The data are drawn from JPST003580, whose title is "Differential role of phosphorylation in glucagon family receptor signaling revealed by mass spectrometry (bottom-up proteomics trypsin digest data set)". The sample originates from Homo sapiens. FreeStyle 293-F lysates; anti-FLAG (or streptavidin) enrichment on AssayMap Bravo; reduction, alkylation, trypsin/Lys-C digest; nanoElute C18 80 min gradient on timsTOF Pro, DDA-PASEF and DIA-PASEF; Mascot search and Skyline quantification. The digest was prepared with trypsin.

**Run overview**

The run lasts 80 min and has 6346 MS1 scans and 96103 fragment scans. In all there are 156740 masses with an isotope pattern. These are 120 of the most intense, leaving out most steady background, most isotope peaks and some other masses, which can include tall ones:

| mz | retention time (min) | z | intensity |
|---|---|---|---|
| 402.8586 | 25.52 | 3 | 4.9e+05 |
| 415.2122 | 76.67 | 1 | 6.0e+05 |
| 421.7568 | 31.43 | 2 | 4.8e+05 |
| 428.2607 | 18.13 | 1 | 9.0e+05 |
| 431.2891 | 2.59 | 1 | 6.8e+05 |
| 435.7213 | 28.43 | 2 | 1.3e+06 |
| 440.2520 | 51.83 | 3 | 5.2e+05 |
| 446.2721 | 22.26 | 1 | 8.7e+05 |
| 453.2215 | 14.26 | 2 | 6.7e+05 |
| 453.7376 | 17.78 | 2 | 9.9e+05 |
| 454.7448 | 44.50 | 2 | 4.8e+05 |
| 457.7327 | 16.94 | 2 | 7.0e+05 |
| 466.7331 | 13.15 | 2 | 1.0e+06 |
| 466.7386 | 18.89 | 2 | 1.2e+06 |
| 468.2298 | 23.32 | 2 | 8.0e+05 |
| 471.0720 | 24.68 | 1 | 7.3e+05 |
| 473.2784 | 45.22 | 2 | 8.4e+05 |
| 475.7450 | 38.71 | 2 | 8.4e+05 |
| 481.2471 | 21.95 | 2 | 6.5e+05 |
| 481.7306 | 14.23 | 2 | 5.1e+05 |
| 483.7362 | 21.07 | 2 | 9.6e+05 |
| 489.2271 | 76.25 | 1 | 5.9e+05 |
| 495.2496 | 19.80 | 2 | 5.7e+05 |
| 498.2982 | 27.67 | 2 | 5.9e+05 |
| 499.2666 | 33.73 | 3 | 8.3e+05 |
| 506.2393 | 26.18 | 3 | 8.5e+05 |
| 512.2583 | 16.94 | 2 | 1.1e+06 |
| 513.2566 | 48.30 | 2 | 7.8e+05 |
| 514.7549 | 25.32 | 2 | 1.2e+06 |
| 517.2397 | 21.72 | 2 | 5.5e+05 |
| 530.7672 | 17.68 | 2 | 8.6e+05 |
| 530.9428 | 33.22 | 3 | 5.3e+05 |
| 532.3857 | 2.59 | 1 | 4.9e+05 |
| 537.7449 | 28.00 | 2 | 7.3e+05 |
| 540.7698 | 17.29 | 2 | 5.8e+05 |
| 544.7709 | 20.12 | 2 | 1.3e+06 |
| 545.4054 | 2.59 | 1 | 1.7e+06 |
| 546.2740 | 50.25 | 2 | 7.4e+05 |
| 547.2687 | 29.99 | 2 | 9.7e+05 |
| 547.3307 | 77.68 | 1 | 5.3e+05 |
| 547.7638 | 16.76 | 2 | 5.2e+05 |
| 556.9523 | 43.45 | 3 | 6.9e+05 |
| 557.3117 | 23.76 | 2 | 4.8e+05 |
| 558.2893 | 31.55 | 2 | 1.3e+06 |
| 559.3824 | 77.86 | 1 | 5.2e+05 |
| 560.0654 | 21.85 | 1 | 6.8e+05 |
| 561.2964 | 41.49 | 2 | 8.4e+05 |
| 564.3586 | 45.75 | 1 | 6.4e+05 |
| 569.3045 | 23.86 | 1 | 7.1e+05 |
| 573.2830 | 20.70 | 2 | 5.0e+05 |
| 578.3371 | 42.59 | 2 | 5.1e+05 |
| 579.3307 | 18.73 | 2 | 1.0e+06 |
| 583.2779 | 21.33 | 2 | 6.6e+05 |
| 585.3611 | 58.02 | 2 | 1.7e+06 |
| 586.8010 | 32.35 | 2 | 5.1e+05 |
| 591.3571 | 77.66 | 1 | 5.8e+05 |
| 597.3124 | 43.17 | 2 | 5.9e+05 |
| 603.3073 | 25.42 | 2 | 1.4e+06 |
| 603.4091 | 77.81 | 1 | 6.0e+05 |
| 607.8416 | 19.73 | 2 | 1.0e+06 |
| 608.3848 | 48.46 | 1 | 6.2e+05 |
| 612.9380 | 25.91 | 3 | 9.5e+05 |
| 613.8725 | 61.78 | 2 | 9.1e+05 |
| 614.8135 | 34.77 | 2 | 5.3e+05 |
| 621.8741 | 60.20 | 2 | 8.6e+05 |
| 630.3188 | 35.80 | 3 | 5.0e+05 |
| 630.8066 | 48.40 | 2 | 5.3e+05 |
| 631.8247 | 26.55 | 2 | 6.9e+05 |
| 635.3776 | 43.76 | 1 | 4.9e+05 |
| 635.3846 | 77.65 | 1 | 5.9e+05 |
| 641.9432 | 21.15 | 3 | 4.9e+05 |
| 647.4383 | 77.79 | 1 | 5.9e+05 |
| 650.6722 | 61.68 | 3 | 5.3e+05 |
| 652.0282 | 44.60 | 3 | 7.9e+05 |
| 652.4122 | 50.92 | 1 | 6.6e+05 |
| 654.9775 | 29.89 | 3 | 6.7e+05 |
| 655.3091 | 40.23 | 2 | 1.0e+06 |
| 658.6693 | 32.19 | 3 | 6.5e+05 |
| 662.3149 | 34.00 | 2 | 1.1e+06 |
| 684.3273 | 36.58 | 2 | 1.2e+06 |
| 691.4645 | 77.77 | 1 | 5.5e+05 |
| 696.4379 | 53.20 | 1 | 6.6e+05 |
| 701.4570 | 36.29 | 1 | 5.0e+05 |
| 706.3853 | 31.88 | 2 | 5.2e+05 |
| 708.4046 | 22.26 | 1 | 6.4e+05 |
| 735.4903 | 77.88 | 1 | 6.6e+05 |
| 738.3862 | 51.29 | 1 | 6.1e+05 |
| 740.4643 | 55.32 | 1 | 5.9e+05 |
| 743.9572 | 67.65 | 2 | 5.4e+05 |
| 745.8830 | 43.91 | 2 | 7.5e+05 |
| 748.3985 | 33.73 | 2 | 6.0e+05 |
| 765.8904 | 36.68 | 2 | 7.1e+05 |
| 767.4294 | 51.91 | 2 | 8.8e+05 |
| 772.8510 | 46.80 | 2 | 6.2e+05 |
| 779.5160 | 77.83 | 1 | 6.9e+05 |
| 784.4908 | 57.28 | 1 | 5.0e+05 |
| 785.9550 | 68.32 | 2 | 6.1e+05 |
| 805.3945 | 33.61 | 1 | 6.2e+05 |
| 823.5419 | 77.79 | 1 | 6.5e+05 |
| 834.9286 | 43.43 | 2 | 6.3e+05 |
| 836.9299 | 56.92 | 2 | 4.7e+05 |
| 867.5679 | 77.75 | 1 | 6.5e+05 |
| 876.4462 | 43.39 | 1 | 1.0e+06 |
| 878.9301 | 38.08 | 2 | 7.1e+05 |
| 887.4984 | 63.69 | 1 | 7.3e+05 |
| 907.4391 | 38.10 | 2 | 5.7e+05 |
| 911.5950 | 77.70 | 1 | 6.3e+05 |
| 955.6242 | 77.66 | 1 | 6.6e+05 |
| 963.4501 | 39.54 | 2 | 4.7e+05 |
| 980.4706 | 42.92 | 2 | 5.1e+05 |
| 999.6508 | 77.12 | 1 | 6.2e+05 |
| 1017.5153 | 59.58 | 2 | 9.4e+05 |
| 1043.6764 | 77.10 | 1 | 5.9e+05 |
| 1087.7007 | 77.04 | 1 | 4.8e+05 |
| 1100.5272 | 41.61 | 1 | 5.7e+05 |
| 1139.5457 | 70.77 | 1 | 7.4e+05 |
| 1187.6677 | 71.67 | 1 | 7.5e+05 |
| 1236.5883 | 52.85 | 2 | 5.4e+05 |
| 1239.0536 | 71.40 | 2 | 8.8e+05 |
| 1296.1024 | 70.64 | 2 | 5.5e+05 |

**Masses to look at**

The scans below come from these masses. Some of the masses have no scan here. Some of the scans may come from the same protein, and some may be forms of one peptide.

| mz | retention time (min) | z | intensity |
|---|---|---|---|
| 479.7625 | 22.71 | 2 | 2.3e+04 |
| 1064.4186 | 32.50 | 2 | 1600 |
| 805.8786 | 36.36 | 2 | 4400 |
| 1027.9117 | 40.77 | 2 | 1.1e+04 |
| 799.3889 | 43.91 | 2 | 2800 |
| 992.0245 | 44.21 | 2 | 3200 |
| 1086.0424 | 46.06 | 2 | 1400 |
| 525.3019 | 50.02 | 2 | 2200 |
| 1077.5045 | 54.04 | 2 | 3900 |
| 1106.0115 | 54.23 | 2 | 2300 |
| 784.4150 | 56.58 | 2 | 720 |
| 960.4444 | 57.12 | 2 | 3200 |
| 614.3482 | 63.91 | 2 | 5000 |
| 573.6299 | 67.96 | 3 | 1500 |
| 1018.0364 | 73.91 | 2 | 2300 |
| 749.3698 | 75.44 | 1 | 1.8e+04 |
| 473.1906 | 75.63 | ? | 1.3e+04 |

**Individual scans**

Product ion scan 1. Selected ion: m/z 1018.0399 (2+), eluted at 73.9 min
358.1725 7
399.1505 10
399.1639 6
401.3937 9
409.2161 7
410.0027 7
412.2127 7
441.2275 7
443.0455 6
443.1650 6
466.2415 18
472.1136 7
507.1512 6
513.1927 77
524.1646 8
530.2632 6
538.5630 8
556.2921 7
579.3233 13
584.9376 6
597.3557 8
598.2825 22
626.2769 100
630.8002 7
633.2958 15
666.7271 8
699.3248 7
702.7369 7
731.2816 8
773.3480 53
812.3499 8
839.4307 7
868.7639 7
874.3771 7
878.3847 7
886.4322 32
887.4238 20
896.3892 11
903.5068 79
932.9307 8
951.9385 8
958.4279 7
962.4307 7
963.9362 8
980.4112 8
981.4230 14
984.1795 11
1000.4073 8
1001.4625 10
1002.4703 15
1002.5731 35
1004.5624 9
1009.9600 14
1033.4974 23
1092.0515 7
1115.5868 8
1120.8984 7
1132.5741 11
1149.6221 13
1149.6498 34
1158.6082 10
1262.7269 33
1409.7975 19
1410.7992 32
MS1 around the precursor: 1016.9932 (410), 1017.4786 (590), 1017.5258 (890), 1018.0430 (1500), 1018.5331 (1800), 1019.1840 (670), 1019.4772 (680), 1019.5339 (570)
Peak assignments:
399.1505  b3
409.2161  y3
466.2415  y4
513.1927  b4
579.3233  y5
598.2825  a5
626.2769  b5
773.3480  b6
886.4322  b7
903.5068  y8
1002.5731  y9
1033.4974  b8
1132.5741  b9
1149.6498  y10
1262.7269  y11
1409.7975  y12
1410.7992  y12 M+1
Interpretation: [Carbamidomethyl]-PDENIFLFVPNLIGYAR
Match probability: 75%
Next best: none
From: CDP-diacylglycerol--inositol 3-phosphatidyltransferase (CDIPT, O14735), if the peptide is right

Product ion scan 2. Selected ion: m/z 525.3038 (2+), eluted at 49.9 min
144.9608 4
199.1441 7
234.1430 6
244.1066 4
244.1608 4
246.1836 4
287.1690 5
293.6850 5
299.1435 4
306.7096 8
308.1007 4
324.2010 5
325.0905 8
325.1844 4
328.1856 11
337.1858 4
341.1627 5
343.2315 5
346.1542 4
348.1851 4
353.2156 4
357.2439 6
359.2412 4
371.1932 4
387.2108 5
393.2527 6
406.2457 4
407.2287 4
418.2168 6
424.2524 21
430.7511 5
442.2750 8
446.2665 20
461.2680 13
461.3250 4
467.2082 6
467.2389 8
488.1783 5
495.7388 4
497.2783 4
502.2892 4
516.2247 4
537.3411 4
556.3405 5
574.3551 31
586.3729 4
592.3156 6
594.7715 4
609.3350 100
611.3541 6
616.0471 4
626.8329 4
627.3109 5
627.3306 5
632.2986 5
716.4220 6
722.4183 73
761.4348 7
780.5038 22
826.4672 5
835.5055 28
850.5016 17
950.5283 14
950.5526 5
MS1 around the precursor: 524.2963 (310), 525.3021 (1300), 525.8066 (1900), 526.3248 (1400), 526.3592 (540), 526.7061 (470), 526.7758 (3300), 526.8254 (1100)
Peak assignments:
328.1856  b3
359.2412  y3
446.2665  y4
609.3350  y5
722.4183  y6
835.5055  y7
950.5283  y8
Interpretation: VDILYSALR
Match probability: 99%
Next best: none
From: E3 ubiquitin-protein ligase listerin (LTN1, O94822)

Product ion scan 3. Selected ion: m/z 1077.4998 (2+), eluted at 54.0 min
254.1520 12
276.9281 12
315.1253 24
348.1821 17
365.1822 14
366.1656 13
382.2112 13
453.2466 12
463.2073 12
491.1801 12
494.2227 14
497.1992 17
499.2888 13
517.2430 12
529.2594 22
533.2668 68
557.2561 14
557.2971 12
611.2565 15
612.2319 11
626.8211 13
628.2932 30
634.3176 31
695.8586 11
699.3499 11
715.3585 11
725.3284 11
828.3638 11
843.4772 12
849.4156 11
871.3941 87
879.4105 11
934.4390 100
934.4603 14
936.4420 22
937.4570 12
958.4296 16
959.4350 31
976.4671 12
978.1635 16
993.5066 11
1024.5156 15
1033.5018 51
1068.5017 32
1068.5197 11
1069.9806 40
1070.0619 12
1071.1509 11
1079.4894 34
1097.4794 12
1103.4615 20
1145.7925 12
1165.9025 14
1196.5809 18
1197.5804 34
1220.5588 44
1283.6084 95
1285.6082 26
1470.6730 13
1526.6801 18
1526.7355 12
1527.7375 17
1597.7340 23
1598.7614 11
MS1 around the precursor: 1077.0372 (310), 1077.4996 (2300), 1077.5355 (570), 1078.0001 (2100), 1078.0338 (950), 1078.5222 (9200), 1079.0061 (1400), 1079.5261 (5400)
Peak assignments:
348.1821  y4
529.2594  a5
533.2668  y6
557.2561  b5
611.2565  b6-NH3
628.2932  b6
634.3176  y7
871.3941  b8
934.4390  y10
958.4296  b9
1033.5018  y11
1068.5017  precursor-H2O^2
1103.4615  b10-H2O
1196.5809  y12
1220.5588  b11
1283.6084  y13
1526.6801  y15
1597.7340  y16
Interpretation: GQIEEAGWSYVGGWTGQGGSK
Match probability: 90%
Next best: none
From: ATP-dependent 6-phosphofructokinase, muscle type (PFKM, P08237)

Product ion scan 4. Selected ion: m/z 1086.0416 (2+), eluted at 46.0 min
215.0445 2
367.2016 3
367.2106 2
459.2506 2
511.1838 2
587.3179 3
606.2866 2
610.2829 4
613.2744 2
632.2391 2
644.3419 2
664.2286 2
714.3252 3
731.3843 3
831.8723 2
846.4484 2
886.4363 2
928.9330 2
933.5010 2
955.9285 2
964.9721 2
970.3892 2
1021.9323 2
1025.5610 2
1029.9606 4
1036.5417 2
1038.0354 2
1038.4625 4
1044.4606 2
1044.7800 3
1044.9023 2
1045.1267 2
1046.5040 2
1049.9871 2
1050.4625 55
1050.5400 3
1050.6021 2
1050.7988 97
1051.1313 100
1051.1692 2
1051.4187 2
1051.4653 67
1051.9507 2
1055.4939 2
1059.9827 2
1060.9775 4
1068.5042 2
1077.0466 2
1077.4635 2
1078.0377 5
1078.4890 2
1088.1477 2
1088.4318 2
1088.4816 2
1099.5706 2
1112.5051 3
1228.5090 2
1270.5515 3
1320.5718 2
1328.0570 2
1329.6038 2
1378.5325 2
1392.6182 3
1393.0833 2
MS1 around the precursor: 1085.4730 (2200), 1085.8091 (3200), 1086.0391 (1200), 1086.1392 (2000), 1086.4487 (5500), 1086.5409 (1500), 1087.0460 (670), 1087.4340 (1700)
Peak assignments:
587.3179  y5
613.2744  b6
644.3419  y6
714.3252  b7
731.3843  y7
964.9721  y19^2
1077.0466  precursor-H2O^2
Interpretation: LEGTPDTPAC[Carbamidomethyl]VVSLSGNQAVR
Match probability: 65%
Next best: none
From: ATP-dependent 6-phosphofructokinase, muscle type (PFKM, P08237), if the peptide is right

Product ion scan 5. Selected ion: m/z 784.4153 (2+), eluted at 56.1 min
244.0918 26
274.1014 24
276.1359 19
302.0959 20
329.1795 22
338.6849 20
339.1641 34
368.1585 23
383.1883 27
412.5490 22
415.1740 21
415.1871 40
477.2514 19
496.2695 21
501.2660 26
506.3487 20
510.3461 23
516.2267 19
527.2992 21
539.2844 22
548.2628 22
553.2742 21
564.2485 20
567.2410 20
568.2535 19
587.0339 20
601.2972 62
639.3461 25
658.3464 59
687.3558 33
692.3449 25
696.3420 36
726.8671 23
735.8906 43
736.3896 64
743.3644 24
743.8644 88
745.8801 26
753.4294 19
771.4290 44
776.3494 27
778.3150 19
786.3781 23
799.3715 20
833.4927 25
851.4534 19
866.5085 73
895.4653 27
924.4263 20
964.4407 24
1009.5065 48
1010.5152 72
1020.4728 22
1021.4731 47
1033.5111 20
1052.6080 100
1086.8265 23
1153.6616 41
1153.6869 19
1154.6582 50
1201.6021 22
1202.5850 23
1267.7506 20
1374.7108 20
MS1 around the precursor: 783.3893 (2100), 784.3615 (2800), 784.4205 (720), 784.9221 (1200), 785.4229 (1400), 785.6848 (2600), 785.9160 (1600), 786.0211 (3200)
Peak assignments:
274.1014  a2
302.0959  b2
415.1871  b3
510.3461  y4
516.2267  b4
736.3896  y6-NH3
753.4294  y6
866.5085  y7
1052.6080  y9
1153.6616  y10
1154.6582  y10 M+1
Interpretation: [Carbamidomethyl]-DEITSVLQDHLIK
Match probability: 40%
Next best: DE[Carbamidomethyl]ITSVLQDHLIK 15%; D[Carbamidomethyl]EITSVLQDHLIK 10%
These differ only in where the modification sits.
From: E3 ubiquitin-protein ligase listerin (LTN1, O94822), if the peptide is right

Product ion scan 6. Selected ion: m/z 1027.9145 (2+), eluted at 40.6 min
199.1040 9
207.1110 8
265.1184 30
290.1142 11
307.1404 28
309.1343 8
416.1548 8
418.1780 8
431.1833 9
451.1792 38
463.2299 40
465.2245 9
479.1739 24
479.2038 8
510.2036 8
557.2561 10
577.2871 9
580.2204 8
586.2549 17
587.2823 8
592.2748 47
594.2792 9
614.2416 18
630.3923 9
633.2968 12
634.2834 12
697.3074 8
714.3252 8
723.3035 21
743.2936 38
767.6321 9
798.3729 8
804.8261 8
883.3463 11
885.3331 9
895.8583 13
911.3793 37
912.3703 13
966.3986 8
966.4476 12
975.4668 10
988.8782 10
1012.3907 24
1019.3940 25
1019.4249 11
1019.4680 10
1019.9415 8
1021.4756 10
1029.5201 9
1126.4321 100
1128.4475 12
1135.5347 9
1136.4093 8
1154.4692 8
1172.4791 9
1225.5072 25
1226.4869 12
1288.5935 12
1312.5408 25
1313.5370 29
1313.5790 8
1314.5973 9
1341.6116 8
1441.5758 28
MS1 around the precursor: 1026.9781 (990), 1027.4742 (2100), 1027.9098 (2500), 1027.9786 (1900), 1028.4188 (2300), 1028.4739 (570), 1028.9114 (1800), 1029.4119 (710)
Peak assignments:
265.1184  b2
290.1142  y2-NH3
307.1404  y2
451.1792  b4
463.2299  y4
479.1739  internal ADYE
586.2549  a5
592.2748  y5
614.2416  b5
723.3035  y6
743.2936  b6
883.3463  y7
895.8583  y15^2
911.3793  b8-H2O
1012.3907  y8
1019.3940  precursor-NH3^2
1126.4321  y9
1154.4692  b10-H2O
1172.4791  b10
1225.5072  y10
1312.5408  y11
1313.5370  y11 M+1
1441.5758  y12
Interpretation: TYADYESVNEC[Carbamidomethyl]MEGVC[Carbamidomethyl]K
Match probability: 99%
Next best: none
From: Enhancer of rudimentary homolog (ERH, P84090)

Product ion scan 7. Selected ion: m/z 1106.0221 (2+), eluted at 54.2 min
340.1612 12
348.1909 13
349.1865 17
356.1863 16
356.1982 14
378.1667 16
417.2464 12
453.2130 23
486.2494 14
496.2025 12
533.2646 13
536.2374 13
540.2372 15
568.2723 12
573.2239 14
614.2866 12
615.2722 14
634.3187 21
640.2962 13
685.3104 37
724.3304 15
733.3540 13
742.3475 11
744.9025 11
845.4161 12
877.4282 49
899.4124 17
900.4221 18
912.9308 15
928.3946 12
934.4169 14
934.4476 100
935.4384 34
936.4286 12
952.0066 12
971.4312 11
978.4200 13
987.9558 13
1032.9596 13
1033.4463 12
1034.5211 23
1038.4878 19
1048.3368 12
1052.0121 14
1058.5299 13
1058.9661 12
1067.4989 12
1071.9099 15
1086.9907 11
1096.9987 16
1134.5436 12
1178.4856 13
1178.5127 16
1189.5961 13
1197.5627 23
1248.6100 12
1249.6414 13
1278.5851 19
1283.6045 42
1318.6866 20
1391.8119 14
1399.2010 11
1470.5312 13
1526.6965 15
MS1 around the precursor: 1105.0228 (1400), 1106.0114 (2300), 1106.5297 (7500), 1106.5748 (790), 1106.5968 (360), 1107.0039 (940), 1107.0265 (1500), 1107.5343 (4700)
Peak assignments:
348.1909  y4
356.1982  b3
533.2646  y6
614.2866  b5
634.3187  y7
685.3104  b6
724.3304  b7-H2O
742.3475  b7
877.4282  y9
934.4476  y10
1096.9987  precursor-H2O^2
1178.5127  b10
1283.6045  y13
1526.6965  y15
Interpretation: [Carbamidomethyl]-GQIEEAGWSYVGGWTGQGGSK
Match probability: 40%
Next best: none
From: ATP-dependent 6-phosphofructokinase, muscle type (PFKM, P08237), if the peptide is right

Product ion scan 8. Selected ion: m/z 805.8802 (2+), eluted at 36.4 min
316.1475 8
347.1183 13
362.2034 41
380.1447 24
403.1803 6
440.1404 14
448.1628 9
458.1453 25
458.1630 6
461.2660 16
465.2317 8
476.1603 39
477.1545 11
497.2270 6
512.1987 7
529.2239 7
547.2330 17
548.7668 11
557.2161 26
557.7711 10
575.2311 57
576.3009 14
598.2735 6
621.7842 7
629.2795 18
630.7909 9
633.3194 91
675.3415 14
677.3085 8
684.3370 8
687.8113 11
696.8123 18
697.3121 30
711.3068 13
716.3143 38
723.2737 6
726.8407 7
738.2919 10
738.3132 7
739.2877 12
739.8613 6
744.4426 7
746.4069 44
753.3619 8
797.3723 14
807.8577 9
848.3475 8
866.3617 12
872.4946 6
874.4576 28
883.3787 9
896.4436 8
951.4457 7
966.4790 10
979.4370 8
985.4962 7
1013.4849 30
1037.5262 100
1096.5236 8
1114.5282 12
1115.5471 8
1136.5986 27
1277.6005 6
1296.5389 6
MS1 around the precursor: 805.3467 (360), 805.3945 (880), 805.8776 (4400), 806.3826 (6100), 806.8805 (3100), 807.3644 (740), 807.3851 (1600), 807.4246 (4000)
Peak assignments:
316.1475  y3-H2O
380.1447  internal TYD
497.2270  y4
548.7668  b10-H2O^2
557.7711  b10^2
598.2735  y5
629.2795  b5
630.7909  b11-NH3^2
687.8113  b12-H2O^2
696.8123  b12^2
697.3121  b12^2 M+1
716.3143  b6
753.3619  b13^2
797.3723  precursor-NH3^2
883.3787  b8-NH3
985.4962  a9
1013.4849  b9
1096.5236  y10
1114.5282  b10
1277.6005  b11
Interpretation: RM[Oxidation]NPNSPSITYDIS
Match probability: 99%
Next best: none
From: Enhancer of rudimentary homolog (ERH, P84090)

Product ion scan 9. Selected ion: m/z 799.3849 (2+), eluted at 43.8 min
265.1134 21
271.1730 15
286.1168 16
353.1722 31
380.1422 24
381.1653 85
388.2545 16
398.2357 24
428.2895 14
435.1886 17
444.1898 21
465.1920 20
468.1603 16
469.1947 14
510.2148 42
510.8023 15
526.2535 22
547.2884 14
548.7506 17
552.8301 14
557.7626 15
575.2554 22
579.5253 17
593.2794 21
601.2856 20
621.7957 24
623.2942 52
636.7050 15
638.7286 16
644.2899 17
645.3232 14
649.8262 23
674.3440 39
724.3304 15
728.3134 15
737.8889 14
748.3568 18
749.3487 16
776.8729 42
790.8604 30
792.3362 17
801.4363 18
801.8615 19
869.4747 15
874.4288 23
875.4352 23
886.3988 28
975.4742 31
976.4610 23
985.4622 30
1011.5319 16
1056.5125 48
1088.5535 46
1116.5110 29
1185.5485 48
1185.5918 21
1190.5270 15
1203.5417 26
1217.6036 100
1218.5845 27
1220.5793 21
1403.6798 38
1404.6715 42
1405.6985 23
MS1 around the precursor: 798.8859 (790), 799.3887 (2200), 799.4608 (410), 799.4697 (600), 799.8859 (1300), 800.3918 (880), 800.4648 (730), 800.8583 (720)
Peak assignments:
353.1722  a2
381.1653  b2
510.2148  b3
623.2942  b4
674.3440  y6
724.3304  b5
790.8604  precursor-NH3^2
874.4288  y8
875.4352  y8 M+1
975.4742  y9
1088.5535  y10
1217.6036  y11
1403.6798  y12
1404.6715  y12 M+1
Interpretation: [Carbamidomethyl]-HWELTAEGEEIAR
Match probability: 55%
Next best: H[Carbamidomethyl]WELTAEGEEIAR 35%
These differ only in where the modification sits.
From: Phenylalanine--tRNA ligase alpha subunit (FARSA, Q9Y285)

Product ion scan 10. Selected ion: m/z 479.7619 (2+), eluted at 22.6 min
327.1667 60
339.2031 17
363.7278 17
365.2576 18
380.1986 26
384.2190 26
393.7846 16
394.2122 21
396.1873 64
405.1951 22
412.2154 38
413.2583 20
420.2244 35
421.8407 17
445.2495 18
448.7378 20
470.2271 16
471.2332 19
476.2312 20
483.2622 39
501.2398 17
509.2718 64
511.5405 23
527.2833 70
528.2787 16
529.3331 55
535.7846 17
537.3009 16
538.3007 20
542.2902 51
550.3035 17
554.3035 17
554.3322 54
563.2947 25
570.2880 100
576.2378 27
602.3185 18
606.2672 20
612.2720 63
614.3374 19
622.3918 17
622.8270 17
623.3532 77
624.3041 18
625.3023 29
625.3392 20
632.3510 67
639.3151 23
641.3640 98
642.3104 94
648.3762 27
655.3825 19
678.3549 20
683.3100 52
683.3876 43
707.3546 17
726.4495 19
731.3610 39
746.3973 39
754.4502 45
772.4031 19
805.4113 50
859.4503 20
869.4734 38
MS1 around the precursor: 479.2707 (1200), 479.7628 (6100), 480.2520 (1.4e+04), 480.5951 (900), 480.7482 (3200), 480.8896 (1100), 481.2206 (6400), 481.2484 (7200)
Peak assignments:
405.1951  y4
476.2312  y5
537.3009  b6-NH3
554.3322  b6
623.3532  b7-H2O
641.3640  b7
726.4495  a8
731.3610  y8
754.4502  b8
859.4503  y9
869.4734  b9
Interpretation: VKPSAASIDA
Match probability: 99%
Next best: none
From: Streptavidin (P22629, Streptomyces avidinii), a common contaminant

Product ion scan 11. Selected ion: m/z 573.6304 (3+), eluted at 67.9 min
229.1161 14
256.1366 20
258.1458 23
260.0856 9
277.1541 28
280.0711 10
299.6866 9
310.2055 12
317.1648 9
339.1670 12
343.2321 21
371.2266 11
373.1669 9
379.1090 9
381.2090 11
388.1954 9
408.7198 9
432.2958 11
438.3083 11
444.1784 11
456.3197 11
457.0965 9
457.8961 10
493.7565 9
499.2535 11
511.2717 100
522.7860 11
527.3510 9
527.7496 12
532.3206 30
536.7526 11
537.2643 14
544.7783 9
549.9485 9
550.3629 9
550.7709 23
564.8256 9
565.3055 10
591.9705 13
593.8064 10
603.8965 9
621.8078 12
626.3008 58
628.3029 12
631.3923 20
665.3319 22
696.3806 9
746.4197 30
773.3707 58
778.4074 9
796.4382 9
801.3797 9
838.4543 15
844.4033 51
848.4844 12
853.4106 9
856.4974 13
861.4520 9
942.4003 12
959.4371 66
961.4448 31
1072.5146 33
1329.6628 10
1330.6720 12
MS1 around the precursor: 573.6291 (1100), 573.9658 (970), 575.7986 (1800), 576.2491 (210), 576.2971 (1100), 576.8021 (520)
Peak assignments:
229.1161  internal LD
256.1366  y5^2
258.1458  internal LSG
277.1541  b2
371.2266  internal LLSG
511.2717  y5
527.7496  y10-H2O^2
536.7526  y10^2
621.8078  y12^2
626.3008  y6
665.3319  y13^2
773.3707  y7
778.4074  y15^2
844.4033  y8
942.4003  y9-NH3
959.4371  y9
1072.5146  y10
1329.6628  y13
1330.6720  y13 M+1
Interpretation: YLLSGLLDAFDGHAAR
Match probability: 99%
Next best: none
From: CDP-diacylglycerol--inositol 3-phosphatidyltransferase (CDIPT, O14735)

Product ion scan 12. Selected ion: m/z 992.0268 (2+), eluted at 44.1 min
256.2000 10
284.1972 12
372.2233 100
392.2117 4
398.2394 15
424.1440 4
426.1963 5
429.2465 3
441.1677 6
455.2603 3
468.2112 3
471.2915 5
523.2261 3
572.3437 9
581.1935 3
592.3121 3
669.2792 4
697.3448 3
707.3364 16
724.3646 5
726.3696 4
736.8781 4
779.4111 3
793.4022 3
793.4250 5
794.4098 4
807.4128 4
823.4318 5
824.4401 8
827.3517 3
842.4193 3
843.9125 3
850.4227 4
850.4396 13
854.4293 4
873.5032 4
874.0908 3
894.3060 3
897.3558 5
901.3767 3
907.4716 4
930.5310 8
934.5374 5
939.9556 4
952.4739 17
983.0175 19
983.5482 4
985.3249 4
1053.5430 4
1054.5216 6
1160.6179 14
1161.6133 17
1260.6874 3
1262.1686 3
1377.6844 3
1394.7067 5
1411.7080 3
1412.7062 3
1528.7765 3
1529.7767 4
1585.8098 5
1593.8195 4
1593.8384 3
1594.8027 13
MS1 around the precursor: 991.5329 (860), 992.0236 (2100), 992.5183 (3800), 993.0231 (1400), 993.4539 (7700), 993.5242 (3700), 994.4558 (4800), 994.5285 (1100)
Peak assignments:
256.2000  a2
284.1972  b2
372.2233  y3
398.2394  b3
455.2603  b4
471.2915  y4
572.3437  y5
592.3121  b6-NH3
707.3364  b7-NH3
724.3646  b7
793.4022  y16^2
823.4318  b8
850.4227  y17^2
873.5032  y8
930.5310  y9
952.4739  b9
983.0175  precursor-H2O^2
1160.6179  y11
1161.6133  y11 M+1
1411.7080  b14
1412.7062  b14 M+1
1528.7765  y15
1529.7767  y15 M+1
1585.8098  y16
1593.8195  b16-H2O
1594.8027  b16-NH3
Interpretation: [Carbamidomethyl]-LLNGPGDVETGTSITVPQK
Match probability: 70%
Next best: none
From: Putative divalent cation/proton antiporter TMEM165 (TMEM165, Q9HC07), if the peptide is right

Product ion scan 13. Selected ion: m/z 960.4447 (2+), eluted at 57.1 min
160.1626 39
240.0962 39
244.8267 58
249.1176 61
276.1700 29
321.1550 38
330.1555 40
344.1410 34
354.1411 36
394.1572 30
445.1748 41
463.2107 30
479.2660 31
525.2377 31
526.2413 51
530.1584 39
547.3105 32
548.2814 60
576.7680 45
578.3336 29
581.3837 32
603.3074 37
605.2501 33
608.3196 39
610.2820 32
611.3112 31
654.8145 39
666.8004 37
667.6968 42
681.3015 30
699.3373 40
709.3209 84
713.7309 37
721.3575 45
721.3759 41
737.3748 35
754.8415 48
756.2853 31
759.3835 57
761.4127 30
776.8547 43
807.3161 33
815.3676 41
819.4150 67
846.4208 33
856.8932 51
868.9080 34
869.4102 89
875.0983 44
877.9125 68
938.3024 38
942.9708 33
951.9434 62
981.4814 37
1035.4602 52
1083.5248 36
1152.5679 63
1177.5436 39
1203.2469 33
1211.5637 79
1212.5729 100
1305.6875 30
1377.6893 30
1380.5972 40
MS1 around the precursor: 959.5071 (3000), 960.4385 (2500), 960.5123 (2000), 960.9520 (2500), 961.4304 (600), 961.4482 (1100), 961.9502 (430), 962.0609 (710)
Peak assignments:
276.1700  b2
394.1572  internal YTE
445.1748  internal EPSM
525.2377  y4
654.8145  b11^2
709.3209  y6
754.8415  b13-H2O^2
868.9080  b15-H2O^2
877.9125  b15^2
951.9434  precursor-NH3^2
981.4814  b8
1211.5637  b10
1212.5729  b10 M+1
Interpretation: FKPAYNPYTEPSMEVF
Match probability: 85%
Next best: none
From: Phenylalanine--tRNA ligase alpha subunit (FARSA, Q9Y285)

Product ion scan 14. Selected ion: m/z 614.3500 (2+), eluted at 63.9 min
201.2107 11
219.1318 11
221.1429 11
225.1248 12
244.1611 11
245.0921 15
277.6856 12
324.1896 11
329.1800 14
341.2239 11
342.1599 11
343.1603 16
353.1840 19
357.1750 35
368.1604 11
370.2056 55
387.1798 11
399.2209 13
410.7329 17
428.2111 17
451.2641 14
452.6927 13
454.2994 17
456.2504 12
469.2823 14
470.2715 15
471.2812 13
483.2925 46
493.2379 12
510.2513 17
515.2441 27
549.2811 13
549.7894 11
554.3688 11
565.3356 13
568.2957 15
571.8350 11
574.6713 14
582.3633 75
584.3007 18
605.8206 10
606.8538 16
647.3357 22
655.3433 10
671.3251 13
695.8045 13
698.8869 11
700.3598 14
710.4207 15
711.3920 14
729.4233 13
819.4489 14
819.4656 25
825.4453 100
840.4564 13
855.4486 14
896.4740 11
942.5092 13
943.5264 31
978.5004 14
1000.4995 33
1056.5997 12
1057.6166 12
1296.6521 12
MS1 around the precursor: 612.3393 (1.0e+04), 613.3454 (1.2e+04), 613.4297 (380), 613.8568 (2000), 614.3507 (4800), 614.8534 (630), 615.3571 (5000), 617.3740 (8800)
Peak assignments:
219.1318  y2
225.1248  b2-NH3
343.1603  internal VQD
353.1840  b3-NH3
357.1750  internal QDI
370.2056  b3
428.2111  internal QDIA
483.2925  b4
554.3688  a5
565.3356  b5-NH3
582.3633  b5
710.4207  b6
825.4453  b7
Interpretation: IQQLVQDIASL
Match probability: 99%
Next best: none
From: Large ribosomal subunit protein bL12m (MRPL12, P52815)

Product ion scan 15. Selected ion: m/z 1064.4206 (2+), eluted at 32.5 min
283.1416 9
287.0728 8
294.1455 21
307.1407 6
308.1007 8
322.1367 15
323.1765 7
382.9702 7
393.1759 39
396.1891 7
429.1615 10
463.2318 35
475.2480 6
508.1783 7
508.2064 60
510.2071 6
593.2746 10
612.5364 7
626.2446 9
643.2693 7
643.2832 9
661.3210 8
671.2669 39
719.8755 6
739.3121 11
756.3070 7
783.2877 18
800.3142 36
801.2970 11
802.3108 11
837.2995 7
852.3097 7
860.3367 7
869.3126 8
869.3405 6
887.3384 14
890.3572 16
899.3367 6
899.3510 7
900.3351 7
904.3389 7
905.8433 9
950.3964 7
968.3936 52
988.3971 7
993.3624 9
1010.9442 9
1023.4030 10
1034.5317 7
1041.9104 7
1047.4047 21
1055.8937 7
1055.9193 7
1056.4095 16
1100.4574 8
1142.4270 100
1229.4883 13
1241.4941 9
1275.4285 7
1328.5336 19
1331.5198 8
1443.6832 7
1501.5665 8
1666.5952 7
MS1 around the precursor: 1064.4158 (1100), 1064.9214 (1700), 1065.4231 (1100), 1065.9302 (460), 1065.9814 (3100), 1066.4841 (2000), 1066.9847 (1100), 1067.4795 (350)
Peak assignments:
294.1455  a2
307.1407  y2
322.1367  b2
393.1759  b3
463.2318  y4
508.2064  b4
643.2693  a5
671.2669  b5
739.3121  y6
800.3142  b6
802.3108  y13-NH3^2
869.3405  b7-H2O
887.3384  b7
899.3367  y7
900.3351  y7 M+1
968.3936  b8-H2O
1055.8937  precursor-NH3^2
1100.4574  b9
1142.4270  y9
1229.4883  b10
1241.4941  y10
1328.5336  y11
Interpretation: [Carbamidomethyl]-TYADYESVNEC[Carbamidomethyl]M[Oxidation]EGVC[Carbamidomethyl]K
Match probability: 75%
Next best: none
From: Enhancer of rudimentary homolog (ERH, P84090), if the peptide is right

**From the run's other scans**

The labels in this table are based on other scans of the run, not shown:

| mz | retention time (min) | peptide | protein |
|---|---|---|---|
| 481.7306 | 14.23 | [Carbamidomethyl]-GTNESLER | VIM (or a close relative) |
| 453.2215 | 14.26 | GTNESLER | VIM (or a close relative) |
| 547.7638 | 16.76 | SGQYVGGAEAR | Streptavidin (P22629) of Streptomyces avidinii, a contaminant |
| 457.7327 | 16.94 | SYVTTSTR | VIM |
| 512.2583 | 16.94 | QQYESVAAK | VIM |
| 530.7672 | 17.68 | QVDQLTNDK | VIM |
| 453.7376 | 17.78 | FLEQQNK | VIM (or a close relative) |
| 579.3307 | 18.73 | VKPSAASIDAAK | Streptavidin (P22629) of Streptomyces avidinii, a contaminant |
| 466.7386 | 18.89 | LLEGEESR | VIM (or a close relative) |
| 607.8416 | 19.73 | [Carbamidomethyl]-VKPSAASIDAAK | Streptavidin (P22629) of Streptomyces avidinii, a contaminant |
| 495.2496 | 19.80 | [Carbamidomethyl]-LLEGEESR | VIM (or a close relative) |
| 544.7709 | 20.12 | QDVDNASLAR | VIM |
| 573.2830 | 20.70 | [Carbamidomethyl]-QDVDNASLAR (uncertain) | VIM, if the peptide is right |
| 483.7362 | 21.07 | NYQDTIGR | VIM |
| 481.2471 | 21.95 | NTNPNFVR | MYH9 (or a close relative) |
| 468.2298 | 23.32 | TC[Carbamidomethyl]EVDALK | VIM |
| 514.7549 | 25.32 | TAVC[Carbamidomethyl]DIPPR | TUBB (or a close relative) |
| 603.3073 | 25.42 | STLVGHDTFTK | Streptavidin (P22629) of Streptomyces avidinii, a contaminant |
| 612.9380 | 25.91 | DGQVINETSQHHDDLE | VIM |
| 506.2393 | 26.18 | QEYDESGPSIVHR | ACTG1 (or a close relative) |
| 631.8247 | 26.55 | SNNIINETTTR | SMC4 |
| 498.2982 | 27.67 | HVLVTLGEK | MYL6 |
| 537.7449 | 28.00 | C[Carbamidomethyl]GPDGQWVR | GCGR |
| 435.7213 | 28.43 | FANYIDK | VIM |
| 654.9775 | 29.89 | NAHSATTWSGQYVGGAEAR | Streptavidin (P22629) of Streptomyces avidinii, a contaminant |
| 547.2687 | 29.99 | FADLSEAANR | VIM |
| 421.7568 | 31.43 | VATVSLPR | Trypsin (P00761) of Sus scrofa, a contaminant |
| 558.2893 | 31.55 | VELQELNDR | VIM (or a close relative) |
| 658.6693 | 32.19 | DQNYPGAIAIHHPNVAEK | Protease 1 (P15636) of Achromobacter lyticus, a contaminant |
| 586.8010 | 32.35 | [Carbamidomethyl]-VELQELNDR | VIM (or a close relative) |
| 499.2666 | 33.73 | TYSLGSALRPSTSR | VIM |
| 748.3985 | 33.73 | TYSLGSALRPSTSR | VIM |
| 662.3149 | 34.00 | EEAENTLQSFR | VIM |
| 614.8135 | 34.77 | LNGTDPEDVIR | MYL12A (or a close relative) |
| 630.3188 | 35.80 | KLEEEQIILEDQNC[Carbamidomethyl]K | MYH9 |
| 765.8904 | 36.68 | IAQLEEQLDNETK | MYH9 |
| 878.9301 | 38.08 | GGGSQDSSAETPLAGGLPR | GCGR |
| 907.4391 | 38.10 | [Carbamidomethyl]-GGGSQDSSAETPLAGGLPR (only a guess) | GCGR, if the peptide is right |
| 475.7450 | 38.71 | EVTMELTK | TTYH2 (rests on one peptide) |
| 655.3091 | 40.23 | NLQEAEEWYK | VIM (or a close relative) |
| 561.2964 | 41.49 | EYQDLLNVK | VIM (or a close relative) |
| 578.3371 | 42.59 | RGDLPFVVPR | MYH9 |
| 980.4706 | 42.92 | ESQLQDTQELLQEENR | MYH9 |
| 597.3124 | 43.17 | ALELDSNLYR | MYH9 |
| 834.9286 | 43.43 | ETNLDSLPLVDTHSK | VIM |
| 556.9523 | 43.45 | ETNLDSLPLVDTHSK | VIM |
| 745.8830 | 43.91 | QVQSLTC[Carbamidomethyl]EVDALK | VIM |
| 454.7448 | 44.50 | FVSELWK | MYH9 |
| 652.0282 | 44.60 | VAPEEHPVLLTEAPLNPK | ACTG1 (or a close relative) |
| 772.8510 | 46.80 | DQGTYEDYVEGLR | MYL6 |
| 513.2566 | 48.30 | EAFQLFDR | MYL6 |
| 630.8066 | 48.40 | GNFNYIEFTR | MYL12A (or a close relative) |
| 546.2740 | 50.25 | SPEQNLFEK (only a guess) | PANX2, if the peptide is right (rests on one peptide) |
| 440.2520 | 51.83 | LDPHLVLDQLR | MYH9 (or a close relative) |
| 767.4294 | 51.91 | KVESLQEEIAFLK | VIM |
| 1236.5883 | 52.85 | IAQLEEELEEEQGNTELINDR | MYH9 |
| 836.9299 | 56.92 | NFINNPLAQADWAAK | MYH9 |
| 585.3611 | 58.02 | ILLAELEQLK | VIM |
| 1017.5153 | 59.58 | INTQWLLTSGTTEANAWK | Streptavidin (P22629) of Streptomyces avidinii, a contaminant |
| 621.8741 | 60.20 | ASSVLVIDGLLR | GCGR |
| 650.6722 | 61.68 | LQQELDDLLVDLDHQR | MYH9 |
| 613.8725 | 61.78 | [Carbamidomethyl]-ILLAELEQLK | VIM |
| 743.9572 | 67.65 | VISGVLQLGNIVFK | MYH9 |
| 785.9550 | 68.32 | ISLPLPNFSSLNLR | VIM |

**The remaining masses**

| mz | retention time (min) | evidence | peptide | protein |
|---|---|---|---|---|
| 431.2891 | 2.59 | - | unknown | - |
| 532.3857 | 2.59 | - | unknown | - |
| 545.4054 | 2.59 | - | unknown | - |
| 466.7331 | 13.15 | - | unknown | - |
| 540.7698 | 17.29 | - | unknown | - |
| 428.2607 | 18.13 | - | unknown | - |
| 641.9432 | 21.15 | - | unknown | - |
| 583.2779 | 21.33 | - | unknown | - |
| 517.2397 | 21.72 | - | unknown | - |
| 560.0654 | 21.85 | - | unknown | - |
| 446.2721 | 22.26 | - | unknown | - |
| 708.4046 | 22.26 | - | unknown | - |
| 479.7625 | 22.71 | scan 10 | VKPSAASIDA | Streptavidin (P22629) of Streptomyces avidinii, a contaminant |
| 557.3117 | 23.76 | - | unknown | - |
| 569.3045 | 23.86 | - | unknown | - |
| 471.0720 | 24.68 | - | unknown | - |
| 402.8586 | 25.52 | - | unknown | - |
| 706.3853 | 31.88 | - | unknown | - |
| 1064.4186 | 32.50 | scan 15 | [Carbamidomethyl]-TYADYESVNEC[Carbamidomethyl]M[Oxidation]EGVC[Carbamidomethyl]K (uncertain) | ERH, if the peptide is right |
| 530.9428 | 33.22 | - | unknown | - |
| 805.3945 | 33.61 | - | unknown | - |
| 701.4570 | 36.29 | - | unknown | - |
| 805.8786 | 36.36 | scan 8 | RM[Oxidation]NPNSPSITYDIS | ERH |
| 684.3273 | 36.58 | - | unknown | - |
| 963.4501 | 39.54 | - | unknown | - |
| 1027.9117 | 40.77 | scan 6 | TYADYESVNEC[Carbamidomethyl]MEGVC[Carbamidomethyl]K | ERH |
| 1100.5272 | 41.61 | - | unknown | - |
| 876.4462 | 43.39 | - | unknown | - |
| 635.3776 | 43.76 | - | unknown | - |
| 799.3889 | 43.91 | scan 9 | [Carbamidomethyl]-HWELTAEGEEIAR (site uncertain) | FARSA |
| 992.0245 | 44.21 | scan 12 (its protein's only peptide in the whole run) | [Carbamidomethyl]-LLNGPGDVETGTSITVPQK (uncertain) | TMEM165, if the peptide is right (rests on one peptide) |
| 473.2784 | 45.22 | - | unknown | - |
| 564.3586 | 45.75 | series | probably a PEG-type polymer or detergent, in a series with steps of C2H4O | - |
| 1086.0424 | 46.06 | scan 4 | LEGTPDTPAC[Carbamidomethyl]VVSLSGNQAVR (uncertain) | PFKM, if the peptide is right |
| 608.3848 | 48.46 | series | probably a PEG-type polymer or detergent, in a series with steps of C2H4O | - |
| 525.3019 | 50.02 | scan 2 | VDILYSALR | LTN1 |
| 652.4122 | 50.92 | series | probably a PEG-type polymer or detergent, in a series with steps of C2H4O | - |
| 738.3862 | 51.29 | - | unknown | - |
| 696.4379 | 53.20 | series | probably a PEG-type polymer or detergent, in a series with steps of C2H4O | - |
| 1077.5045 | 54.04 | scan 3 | GQIEEAGWSYVGGWTGQGGSK | PFKM |
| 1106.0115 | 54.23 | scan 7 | [Carbamidomethyl]-GQIEEAGWSYVGGWTGQGGSK (only a guess) | PFKM, if the peptide is right |
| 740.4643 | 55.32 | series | probably a PEG-type polymer or detergent, in a series with steps of C2H4O | - |
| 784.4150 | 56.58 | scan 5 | [Carbamidomethyl]-DEITSVLQDHLIK (only a guess) | LTN1, if the peptide is right |
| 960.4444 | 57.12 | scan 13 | FKPAYNPYTEPSMEVF | FARSA |
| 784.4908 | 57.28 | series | probably a PEG-type polymer or detergent, in a series with steps of C2H4O | - |
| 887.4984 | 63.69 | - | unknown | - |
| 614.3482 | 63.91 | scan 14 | IQQLVQDIASL | MRPL12 |
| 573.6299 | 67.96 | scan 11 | YLLSGLLDAFDGHAAR | CDIPT |
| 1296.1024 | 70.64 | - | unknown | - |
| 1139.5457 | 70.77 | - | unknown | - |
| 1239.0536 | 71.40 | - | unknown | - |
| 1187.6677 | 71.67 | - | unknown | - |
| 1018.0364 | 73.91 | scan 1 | [Carbamidomethyl]-PDENIFLFVPNLIGYAR (uncertain) | CDIPT, if the peptide is right |
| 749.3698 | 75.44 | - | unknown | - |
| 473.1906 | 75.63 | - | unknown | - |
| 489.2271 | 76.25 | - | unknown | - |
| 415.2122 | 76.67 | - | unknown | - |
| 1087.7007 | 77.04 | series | probably a PEG-type polymer or detergent, in a series with steps of C2H4O | - |
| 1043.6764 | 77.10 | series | probably a PEG-type polymer or detergent, in a series with steps of C2H4O | - |
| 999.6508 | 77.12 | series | probably a PEG-type polymer or detergent, in a series with steps of C2H4O | - |
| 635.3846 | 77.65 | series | probably a PEG-type polymer or detergent, in a series with steps of C2H4O | - |
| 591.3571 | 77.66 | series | probably a PEG-type polymer or detergent, in a series with steps of C2H4O | - |
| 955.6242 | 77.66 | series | probably a PEG-type polymer or detergent, in a series with steps of C2H4O | - |
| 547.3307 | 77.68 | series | probably a PEG-type polymer or detergent, in a series with steps of C2H4O | - |
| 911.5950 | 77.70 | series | probably a PEG-type polymer or detergent, in a series with steps of C2H4O | - |
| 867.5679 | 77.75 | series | probably a PEG-type polymer or detergent, in a series with steps of C2H4O | - |
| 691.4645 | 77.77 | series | probably a PEG-type polymer or detergent, in a series with steps of C2H4O | - |
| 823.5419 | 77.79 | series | probably a PEG-type polymer or detergent, in a series with steps of C2H4O | - |
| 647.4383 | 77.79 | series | probably a PEG-type polymer or detergent, in a series with steps of C2H4O | - |
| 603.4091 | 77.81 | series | probably a PEG-type polymer or detergent, in a series with steps of C2H4O | - |
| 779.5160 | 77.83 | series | probably a PEG-type polymer or detergent, in a series with steps of C2H4O | - |
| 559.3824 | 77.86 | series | probably a PEG-type polymer or detergent, in a series with steps of C2H4O | - |
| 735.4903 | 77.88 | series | probably a PEG-type polymer or detergent, in a series with steps of C2H4O | - |

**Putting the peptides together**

- Scans 6 and 8: 2 peptides of Enhancer of rudimentary homolog (ERH, P84090). These scans cover residues 18-34 and 42-55 of its 104 residues. Scan 15 may belong here too.
- Scans 9 and 13: 2 peptides of Phenylalanine--tRNA ligase alpha subunit (FARSA, Q9Y285). These scans cover residues 60-72 and 405-420 of its 508 residues.